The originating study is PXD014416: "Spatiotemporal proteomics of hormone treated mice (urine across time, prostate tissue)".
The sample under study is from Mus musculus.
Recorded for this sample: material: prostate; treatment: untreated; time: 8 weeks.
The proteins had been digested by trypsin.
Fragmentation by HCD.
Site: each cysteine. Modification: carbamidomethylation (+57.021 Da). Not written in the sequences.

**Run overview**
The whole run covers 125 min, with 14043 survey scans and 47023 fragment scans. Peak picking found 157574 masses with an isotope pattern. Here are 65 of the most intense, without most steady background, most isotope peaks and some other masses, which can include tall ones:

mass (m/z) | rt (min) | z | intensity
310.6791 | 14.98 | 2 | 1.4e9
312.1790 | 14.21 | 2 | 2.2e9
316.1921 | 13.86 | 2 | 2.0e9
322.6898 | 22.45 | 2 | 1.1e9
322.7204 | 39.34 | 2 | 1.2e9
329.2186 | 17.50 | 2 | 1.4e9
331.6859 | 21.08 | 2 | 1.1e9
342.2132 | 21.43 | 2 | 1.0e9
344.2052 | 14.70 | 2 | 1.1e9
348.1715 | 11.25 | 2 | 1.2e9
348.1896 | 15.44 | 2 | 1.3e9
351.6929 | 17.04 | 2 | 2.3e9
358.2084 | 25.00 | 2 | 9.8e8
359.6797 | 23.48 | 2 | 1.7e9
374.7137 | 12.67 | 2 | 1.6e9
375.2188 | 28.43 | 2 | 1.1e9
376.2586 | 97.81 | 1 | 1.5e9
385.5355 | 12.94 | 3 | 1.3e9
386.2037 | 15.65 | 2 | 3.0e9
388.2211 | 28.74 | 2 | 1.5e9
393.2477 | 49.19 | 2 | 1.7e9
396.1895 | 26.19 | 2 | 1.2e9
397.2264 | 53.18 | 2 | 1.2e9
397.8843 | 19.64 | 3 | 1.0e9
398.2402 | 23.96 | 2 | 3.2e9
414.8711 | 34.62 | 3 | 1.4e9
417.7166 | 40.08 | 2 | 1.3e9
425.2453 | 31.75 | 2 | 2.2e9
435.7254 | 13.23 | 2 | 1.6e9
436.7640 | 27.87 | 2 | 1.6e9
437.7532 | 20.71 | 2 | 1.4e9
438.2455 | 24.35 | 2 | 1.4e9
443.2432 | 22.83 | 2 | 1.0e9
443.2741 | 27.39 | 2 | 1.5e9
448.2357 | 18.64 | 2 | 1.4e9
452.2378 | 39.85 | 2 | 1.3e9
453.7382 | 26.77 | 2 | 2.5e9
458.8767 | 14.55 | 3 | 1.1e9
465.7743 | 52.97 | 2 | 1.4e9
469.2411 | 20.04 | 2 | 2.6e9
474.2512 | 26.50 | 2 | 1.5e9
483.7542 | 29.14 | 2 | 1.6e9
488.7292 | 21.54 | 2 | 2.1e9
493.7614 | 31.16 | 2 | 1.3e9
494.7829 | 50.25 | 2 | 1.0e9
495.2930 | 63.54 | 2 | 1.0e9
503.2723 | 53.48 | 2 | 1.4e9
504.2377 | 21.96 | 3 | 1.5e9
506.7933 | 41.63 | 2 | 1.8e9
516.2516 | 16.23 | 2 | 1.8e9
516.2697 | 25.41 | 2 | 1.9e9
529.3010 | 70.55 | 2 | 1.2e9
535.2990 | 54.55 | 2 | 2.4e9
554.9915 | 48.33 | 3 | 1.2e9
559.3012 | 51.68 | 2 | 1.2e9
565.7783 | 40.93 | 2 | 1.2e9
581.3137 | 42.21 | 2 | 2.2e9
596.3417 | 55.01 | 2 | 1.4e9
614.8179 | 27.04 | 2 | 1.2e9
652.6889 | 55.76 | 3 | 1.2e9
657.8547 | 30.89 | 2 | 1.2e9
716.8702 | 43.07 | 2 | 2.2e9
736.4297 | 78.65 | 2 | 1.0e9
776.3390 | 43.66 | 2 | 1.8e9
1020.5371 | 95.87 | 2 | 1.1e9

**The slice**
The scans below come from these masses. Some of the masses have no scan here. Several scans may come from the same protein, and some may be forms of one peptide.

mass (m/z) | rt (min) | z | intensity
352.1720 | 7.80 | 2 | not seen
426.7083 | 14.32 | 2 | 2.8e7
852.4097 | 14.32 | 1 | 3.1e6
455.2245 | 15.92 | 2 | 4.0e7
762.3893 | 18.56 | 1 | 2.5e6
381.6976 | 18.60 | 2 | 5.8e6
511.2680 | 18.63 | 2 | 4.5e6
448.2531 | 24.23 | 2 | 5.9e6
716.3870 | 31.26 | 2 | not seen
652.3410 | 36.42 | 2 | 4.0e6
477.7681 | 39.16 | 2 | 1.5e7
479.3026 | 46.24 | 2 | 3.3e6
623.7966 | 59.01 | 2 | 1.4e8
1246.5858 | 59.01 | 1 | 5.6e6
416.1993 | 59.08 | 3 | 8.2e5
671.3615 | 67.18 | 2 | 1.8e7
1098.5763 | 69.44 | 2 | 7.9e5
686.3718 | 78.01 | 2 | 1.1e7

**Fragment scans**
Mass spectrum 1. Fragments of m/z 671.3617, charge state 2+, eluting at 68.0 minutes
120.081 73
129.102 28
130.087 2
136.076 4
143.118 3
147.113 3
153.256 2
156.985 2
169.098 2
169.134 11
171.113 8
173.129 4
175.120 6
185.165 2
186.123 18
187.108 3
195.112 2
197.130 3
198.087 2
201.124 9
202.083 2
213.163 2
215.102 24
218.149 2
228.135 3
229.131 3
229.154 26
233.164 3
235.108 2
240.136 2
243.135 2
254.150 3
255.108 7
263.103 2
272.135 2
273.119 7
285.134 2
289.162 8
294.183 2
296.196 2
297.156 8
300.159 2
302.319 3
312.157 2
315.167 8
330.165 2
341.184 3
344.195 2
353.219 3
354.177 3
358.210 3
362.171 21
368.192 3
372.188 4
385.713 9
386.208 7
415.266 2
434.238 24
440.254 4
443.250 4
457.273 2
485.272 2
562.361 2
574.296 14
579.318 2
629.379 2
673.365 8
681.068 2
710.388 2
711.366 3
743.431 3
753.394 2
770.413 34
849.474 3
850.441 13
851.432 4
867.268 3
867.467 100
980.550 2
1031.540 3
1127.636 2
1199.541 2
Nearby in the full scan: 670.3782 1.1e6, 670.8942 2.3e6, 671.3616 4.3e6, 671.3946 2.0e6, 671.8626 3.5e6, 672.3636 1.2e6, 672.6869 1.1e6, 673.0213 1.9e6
Explained peaks:
175.120  y1
289.162  y2
574.296  y5
673.365  y6
770.413  y7
385.713  y7^2
867.467  y8
434.238  y8^2
980.550  y9
1127.636  y10
215.102  b2
362.171  b3
272.135  y2-NH3
753.394  y7-NH3
850.441  y8-NH3
187.108  a2
169.134  internal PV-CO
195.112  internal PP
197.130  internal PV
235.108  internal DF-CO
254.150  internal PVG
263.103  internal DF
294.183  internal PPV
353.219  internal PVGV
358.210  internal FLP
579.318  internal PPVGVE
120.081  imm F
Match: VDFLPPVGVENR
Match confidence: near certain
Likely interfering peptide: LGGSAVISLEGKPL/2 at m/z 670.89, with b2 171.113, b3 228.135, y2 229.154, b4 315.167, b6 485.272, y7 743.431

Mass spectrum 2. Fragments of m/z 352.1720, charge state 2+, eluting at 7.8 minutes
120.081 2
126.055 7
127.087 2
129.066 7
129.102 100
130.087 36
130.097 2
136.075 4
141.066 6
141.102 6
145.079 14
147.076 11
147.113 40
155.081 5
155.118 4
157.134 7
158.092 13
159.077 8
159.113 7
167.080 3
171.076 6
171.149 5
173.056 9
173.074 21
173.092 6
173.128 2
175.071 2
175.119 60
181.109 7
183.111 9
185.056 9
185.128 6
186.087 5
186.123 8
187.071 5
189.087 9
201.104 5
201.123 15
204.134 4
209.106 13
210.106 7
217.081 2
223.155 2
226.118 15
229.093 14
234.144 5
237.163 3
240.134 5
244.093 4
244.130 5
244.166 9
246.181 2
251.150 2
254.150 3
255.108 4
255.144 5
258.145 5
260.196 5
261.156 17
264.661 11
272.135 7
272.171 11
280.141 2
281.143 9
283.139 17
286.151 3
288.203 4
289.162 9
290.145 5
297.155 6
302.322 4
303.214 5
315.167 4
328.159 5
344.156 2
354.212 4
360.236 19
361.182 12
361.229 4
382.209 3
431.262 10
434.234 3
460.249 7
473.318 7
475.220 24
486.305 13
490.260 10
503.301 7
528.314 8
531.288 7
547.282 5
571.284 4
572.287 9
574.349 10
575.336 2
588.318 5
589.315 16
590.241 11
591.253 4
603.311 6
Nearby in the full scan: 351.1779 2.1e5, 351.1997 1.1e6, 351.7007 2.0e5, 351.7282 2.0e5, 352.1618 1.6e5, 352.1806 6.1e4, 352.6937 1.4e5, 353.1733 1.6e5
Explained peaks:
175.119  y1
361.182  y3
460.249  y4
531.288  y5
173.056  b2
244.093  b3
158.092  y1-NH3
286.151  y2-H2O
344.156  y3-NH3
571.284  y6-NH3
Match: DGAVGER
Match confidence: very likely

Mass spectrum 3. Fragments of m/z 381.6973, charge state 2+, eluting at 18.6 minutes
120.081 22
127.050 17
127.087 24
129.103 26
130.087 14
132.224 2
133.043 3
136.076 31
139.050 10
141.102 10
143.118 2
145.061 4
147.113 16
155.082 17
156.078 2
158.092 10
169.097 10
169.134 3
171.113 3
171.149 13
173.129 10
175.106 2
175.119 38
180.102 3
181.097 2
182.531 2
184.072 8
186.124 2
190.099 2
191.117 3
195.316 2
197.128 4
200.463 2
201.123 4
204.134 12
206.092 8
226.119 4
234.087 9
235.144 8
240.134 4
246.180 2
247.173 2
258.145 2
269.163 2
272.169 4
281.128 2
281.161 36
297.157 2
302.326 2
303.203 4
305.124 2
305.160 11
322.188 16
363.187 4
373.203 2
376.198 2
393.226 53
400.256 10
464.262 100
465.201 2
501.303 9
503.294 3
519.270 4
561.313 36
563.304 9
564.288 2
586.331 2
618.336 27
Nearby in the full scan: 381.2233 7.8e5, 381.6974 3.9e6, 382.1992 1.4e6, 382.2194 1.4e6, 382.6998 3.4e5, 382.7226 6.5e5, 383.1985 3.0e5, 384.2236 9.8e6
Explained peaks:
175.119  y1
322.188  y2
393.226  y3
464.262  y4
561.313  y5
281.161  y5^2
618.336  y6
145.061  b2
158.092  y1-NH3
305.160  y2-NH3
376.198  y3-NH3
127.050  b2-H2O
184.072  b3-H2O
281.128  b4-H2O
127.087  internal GP-CO
141.102  internal PA-CO
155.082  internal GP
169.097  internal PA
226.119  internal GPA
240.134  internal PAA
297.157  internal GPAA
120.081  imm F
Match: GSGPAAFR
Match confidence: near certain

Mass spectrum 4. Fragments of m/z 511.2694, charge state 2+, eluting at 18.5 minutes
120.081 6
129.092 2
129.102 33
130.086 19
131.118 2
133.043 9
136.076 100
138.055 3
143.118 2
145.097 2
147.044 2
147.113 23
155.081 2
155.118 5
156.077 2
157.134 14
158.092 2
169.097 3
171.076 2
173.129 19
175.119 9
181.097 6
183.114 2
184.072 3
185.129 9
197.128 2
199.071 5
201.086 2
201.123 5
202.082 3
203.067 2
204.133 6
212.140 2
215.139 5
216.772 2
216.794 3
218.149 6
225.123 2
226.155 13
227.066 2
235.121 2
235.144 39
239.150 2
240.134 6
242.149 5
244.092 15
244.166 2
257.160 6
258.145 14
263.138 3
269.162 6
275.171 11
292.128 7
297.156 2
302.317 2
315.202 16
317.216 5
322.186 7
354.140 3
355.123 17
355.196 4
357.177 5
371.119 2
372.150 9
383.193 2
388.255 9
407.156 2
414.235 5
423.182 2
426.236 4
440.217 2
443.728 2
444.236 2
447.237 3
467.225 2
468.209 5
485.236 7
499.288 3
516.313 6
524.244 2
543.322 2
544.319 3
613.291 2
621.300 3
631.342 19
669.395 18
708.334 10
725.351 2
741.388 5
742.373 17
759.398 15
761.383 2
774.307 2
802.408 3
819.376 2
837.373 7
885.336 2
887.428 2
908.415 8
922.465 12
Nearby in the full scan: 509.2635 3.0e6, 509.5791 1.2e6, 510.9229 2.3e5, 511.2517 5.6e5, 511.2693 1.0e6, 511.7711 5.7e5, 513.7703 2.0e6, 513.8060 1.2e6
Explained peaks:
147.113  y1
275.171  y2
388.255  y3
516.313  y4
631.342  y5
759.398  y6
922.465  y7
263.138  b2
129.102  y1-H2O
130.086  y1-NH3
257.160  y2-H2O
258.145  y2-NH3
499.288  y4-NH3
741.388  y6-H2O
742.373  y6-NH3
235.144  a2
242.149  internal QL
244.092  internal QD
292.128  internal YQ
357.177  internal DQL
372.150  internal QDQ
407.156  internal YQD
485.236  internal QDQL
136.076  imm Y
Match: VYQDQLQK
Match confidence: near certain

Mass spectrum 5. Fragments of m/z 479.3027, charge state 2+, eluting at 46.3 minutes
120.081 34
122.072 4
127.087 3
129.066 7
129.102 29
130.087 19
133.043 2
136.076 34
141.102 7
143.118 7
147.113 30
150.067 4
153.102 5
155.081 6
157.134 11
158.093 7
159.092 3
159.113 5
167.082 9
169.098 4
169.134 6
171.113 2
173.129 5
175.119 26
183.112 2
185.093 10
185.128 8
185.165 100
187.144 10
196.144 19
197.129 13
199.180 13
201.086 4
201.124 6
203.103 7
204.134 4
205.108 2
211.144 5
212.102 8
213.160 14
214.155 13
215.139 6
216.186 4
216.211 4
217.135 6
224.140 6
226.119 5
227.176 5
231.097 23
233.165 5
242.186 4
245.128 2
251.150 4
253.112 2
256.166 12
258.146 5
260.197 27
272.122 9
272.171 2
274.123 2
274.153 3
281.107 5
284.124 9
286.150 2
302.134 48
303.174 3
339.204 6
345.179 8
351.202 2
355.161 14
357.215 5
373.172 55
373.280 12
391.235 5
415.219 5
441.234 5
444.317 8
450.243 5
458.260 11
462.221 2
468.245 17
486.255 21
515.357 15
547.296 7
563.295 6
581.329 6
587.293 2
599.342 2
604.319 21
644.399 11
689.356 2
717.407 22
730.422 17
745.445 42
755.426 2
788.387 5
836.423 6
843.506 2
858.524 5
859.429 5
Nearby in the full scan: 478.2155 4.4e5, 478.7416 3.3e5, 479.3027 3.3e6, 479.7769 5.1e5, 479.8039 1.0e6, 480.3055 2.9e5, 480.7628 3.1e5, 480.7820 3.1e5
Explained peaks:
147.113  y1
260.197  y2
373.280  y3
444.317  y4
515.357  y5
644.399  y6
745.445  y7
858.524  y8
213.160  b2
129.102  y1-H2O
130.087  y1-NH3
242.186  y2-H2O
185.165  a2
256.166  internal AAI
272.122  internal EAA
284.124  internal TEA-H2O
302.134  internal TEA
373.172  internal TEAA
415.219  internal ITEA
Match: VITEAAILK
Match confidence: near certain

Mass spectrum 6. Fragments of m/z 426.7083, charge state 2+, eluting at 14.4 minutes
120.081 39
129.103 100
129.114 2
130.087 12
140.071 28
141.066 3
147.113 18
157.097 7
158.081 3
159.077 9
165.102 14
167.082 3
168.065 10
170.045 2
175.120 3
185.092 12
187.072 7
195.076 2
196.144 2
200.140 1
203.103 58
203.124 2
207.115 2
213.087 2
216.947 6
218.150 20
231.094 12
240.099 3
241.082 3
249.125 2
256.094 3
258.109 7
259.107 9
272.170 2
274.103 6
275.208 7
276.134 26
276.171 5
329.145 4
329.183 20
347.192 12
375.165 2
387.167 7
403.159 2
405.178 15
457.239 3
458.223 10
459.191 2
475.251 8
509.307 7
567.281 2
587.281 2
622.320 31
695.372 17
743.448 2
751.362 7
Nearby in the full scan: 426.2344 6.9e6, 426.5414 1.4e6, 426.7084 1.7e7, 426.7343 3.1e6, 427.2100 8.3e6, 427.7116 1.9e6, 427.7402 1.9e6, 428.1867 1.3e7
Explained peaks:
147.113  y1
218.150  y2
347.192  y3
475.251  y4
622.320  y5
751.362  y6
231.094  b2
129.103  y1-H2O
130.087  y1-NH3
200.140  y2-H2O
329.183  y3-H2O
457.239  y4-H2O
458.223  y4-NH3
213.087  b2-H2O
203.103  a2
240.099  internal QE-H2O
258.109  internal QE
276.134  internal FQ
329.145  internal QEA
387.167  internal EFQ-H2O
405.178  internal EFQ
120.081  imm F
Match: TEFQEAK
Match confidence: near certain

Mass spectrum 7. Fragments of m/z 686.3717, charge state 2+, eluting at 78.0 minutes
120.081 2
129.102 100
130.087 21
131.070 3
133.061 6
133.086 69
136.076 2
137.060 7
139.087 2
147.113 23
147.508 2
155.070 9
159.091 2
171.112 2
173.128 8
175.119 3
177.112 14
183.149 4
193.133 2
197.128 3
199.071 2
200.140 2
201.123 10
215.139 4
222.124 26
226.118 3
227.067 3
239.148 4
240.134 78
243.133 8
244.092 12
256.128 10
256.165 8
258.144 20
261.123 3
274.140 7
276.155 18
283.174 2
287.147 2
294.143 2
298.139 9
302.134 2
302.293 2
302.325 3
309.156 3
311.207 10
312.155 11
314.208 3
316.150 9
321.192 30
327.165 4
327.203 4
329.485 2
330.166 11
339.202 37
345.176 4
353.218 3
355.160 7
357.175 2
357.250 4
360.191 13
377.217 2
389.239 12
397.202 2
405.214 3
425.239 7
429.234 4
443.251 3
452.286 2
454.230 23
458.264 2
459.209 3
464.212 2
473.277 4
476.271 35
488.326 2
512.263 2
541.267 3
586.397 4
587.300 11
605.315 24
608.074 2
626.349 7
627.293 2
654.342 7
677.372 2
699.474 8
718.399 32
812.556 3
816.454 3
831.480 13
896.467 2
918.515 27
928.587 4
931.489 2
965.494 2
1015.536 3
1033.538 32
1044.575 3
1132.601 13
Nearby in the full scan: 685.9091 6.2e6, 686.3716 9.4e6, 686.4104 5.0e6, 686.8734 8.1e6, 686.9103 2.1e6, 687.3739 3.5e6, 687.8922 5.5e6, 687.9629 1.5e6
Explained peaks:
147.113  y1
276.155  y2
389.239  y3
476.271  y4
605.315  y5
718.399  y6
831.480  y7
918.515  y8
1033.538  y9
1132.601  y10
240.134  b2
339.202  b3
454.230  b4
541.267  b5
654.342  b6
896.467  b8
129.102  y1-H2O
130.087  y1-NH3
258.144  y2-H2O
458.264  y4-H2O
587.300  y5-H2O
1015.536  y9-H2O
222.124  b2-H2O
321.192  b3-H2O
965.494  b9-H2O
311.207  a3
626.349  a6
677.372  precursor-H2O^2
173.128  internal SL-CO
201.123  internal SL
215.139  internal LE-CO
243.133  internal LE
298.139  internal DSL-H2O
302.134  internal VDS
312.155  internal LES-H2O
314.208  internal SLL
316.150  internal DSL
330.166  internal LES
429.234  internal DSLL
443.251  internal SLLE
459.209  internal ESLE
Match: [-17.0265]-QKVDSLLESLEK
Match confidence: near certain

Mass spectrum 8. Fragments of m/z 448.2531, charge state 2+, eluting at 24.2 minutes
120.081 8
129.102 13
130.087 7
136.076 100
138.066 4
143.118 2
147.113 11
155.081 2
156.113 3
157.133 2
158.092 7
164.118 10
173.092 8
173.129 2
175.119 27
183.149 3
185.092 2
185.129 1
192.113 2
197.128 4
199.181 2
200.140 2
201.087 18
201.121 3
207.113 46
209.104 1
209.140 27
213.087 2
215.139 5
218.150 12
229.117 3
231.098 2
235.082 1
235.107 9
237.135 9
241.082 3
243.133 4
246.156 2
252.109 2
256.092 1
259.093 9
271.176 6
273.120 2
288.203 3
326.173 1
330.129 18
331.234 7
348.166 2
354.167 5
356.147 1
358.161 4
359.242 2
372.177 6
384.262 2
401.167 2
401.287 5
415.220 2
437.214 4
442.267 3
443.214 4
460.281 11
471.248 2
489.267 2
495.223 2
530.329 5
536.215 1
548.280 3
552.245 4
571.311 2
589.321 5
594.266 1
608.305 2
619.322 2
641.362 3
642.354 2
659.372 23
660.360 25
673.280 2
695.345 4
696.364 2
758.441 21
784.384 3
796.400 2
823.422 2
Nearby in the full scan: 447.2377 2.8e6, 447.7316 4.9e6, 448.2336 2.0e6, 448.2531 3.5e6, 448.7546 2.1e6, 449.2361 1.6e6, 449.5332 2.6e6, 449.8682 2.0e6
Explained peaks:
175.119  y1
288.203  y2
401.287  y3
530.329  y4
659.372  y5
758.441  y6
237.135  b2
495.223  b4
608.305  b5
158.092  y1-NH3
271.176  y2-NH3
384.262  y3-NH3
641.362  y5-H2O
348.166  b3-H2O
209.140  a2
354.167  internal EEL-H2O
358.161  internal VEE
372.177  internal EEL
471.248  internal VEEL
Match: HVEELLR
Match confidence: near certain

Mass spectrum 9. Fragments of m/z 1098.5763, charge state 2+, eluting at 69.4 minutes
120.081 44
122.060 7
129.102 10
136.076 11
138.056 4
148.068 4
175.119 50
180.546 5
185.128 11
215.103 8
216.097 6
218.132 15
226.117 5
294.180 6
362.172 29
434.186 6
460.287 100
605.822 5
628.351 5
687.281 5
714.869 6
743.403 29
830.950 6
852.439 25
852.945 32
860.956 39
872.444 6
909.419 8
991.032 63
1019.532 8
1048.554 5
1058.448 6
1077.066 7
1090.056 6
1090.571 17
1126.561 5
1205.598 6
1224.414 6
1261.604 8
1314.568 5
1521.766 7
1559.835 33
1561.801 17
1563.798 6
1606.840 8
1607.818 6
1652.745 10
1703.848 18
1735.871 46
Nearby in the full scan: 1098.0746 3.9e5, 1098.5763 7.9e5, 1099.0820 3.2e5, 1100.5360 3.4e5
Explained peaks:
175.119  y1
460.287  y4
743.403  y7
872.444  y8
860.956  y16^2
991.032  y18^2
1048.554  y19^2
215.103  b2
362.172  b3
1735.871  b16
628.351  y6-H2O
1606.840  y15-NH3
852.439  y16-NH3^2
294.180  internal PPV
120.081  imm F
852.945  y16-NH3^2+i
Match: VDFLPPVGVENREPADATIR picked at isotope +1
Match confidence: very likely

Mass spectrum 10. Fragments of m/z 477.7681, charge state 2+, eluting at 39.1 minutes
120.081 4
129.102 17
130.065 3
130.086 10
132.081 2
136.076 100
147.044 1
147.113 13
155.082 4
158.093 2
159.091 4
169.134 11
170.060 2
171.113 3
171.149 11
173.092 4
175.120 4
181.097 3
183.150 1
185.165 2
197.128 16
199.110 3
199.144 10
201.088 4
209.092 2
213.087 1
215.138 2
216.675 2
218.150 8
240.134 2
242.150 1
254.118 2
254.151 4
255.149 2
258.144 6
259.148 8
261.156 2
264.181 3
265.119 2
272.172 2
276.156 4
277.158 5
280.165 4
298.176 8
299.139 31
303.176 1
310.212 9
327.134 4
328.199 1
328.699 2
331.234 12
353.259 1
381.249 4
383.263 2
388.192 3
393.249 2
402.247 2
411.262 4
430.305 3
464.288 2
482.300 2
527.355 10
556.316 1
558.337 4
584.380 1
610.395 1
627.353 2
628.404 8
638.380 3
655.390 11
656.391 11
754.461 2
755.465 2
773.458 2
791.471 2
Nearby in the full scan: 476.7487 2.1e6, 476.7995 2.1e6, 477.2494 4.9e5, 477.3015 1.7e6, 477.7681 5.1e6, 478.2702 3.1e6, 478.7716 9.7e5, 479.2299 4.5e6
Explained peaks:
147.113  y1
218.150  y2
331.234  y3
430.305  y4
527.355  y5
264.181  y5^2
628.404  y6
791.471  y7
327.134  b2
129.102  y1-H2O
130.086  y1-NH3
610.395  y6-H2O
773.458  y7-H2O
299.139  a2
169.134  internal PV-CO
171.113  internal TP-CO
181.097  internal TP-H2O
197.128  internal PV
199.110  internal TP
265.119  internal YT
280.165  internal TPV-H2O
298.176  internal TPV
310.212  internal PVL
381.249  internal PVLA
411.262  internal TPVL
136.076  imm Y
Match: YYTPVLAK
Match confidence: near certain
Likely interfering peptide: VVVPGVVGAR/2 at m/z 476.80, with y1 175.120, b2 199.144, y3 303.176, y4 402.247, y6 558.337, y7 655.390, y8 754.461

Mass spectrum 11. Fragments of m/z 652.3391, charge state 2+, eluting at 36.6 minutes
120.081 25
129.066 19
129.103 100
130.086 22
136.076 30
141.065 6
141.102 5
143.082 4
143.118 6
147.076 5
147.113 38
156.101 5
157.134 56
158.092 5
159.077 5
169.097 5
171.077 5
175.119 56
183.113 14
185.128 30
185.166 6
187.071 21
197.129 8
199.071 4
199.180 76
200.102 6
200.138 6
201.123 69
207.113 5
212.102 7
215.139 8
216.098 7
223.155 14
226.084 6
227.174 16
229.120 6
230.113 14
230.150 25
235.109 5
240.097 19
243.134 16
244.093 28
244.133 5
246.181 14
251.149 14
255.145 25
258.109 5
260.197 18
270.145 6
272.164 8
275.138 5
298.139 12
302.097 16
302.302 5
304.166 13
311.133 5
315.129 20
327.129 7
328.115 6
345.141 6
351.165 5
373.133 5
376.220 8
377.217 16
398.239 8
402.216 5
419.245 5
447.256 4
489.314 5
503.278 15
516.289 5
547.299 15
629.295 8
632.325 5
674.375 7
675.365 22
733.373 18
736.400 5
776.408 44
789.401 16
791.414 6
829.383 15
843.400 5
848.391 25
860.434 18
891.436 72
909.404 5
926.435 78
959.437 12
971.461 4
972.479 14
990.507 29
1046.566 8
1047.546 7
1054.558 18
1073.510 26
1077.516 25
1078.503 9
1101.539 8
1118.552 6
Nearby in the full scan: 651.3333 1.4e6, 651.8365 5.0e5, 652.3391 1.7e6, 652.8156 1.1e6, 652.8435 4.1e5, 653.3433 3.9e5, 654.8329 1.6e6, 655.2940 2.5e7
Explained peaks:
147.113  y1
260.197  y2
503.278  y4
632.325  y5
733.373  y6
848.391  y7
1077.516  y9
227.174  b2
129.103  y1-H2O
130.086  y1-NH3
959.437  y8-NH3
199.180  a2
Match: LITQDTENELK
Match confidence: near certain
Likely interfering peptide: ADQVDTQQLMR/2 at m/z 652.82, with y1 175.119, b2 187.071, b3 315.129, y3 419.245, y4 547.299, y5 675.365, y6 776.408, y7 891.436, y8 990.507

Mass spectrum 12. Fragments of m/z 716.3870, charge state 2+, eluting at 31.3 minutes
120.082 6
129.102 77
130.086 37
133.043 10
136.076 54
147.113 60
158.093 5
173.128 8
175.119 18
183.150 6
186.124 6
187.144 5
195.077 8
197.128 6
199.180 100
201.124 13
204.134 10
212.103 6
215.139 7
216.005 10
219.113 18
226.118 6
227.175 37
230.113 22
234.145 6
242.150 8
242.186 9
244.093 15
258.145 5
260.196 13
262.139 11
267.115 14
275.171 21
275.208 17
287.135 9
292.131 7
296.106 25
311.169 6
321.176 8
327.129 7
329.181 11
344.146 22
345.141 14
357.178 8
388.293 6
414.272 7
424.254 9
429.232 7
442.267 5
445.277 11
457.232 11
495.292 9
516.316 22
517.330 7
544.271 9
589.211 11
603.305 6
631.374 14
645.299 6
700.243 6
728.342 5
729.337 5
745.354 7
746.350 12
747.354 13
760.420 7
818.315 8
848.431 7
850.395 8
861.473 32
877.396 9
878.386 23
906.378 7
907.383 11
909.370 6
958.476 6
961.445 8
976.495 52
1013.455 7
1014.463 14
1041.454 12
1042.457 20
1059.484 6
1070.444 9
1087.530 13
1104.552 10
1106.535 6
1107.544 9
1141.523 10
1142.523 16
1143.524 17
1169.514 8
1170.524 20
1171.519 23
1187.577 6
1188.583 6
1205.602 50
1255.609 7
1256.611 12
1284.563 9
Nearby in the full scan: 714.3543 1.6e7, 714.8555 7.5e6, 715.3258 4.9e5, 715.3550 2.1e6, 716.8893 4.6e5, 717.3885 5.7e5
Compared with scan 11, the neutral mass is about 128.10 Da heavier. Shared peaks include that scan's b2 and y1. Moved by the same mass: that scan's y2 to 388.293 (y3 here), y4 to 631.374 (y5 here), y5 to 760.420 (y6 here), y6 to 861.473 (y7 here), y7 to 976.495 (y8 here).
Explained peaks:
147.113  y1
275.208  y2
388.293  y3
517.330  y4
631.374  y5
760.420  y6
861.473  y7
976.495  y8
1104.552  y9
1205.602  y10
603.305  y10^2
227.175  b2
129.102  y1-H2O
130.086  y1-NH3
958.476  y8-H2O
1087.530  y9-NH3
544.271  y9-NH3^2
1188.583  y10-NH3
199.180  a2
327.129  internal TQD-H2O
345.141  internal TQD
357.178  internal NEL
Match: LITQDTENELKK
Match confidence: near certain

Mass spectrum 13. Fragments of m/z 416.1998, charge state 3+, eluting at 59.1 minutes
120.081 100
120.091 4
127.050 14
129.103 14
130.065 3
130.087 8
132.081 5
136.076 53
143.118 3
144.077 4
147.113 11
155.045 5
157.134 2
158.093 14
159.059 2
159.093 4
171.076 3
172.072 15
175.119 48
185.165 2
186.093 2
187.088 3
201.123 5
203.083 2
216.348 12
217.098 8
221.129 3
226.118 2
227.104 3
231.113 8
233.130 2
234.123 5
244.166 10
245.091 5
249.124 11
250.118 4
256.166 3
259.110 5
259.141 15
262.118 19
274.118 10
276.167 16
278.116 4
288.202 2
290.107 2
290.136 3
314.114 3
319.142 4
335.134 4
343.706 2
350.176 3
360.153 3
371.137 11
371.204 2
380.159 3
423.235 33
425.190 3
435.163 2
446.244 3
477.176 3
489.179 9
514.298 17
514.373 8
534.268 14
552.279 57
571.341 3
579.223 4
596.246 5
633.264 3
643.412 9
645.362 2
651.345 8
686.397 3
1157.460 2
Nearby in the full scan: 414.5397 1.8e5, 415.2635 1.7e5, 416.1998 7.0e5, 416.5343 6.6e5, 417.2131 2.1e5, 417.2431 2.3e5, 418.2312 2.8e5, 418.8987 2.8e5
Explained peaks:
175.119  y1
276.167  y2
423.235  y3
552.279  y4
651.345  y5
172.072  b2
319.142  b3
596.246  b5
158.093  y1-NH3
259.141  y2-NH3
534.268  y4-H2O
155.045  b2-NH3
579.223  b5-NH3
144.077  a2
221.129  internal FT-CO
231.113  internal FT-H2O
234.123  internal NF-CO
249.124  internal FT
250.118  internal NY-CO
262.118  internal NF
278.116  internal NY
120.081  imm F
136.076  imm Y
Match: GNFNYVEFTR
Match confidence: near certain

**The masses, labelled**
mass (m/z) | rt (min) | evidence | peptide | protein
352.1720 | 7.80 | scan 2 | DGAVGER | Col5a2
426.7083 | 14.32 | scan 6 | TEFQEAK | Man1a1
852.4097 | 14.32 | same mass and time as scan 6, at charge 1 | TEFQEAK | Man1a1
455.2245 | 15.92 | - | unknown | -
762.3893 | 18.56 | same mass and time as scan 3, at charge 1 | GSGPAAFR | Man1a1
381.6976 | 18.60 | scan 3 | GSGPAAFR | Man1a1
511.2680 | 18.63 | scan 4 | VYQDQLQK | Tor1b
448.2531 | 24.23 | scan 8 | HVEELLR | Stat5a
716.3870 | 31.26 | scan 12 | LITQDTENELKK | Stat5a (or a close relative)
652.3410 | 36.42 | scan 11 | LITQDTENELK | Stat5a (or a close relative)
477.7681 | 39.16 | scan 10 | YYTPVLAK | Stat5a
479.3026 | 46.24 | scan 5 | VITEAAILK | Niban1
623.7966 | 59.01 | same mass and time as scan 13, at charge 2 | GNFNYVEFTR | Myl9
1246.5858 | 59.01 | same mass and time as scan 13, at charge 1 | GNFNYVEFTR | Myl9
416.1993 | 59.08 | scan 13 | GNFNYVEFTR | Myl9
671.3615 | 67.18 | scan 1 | VDFLPPVGVENR | Man1a1
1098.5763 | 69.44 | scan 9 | VDFLPPVGVENREPADATIR picked at isotope +1 | Man1a1
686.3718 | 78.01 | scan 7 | [-17.0265]-QKVDSLLESLEK | Hnrnpc

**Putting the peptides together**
- Scans 1, 3, 6 and 9: 4 peptides of Mannosyl-oligosaccharide 1,2-alpha-mannosidase IA (Man1a1, P45700). These scans cover residues 32-39, 176-195 and 257-263 of its 655 residues.
- Scans 8, 10, 11 and 12: 4 peptides of Signal transducer and activator of transcription 5A (Stat5a, P42230). These scans cover residues 153-164, 682-689 and 762-768 of its 793 residues. 2 of the peptides could also come from a close relative.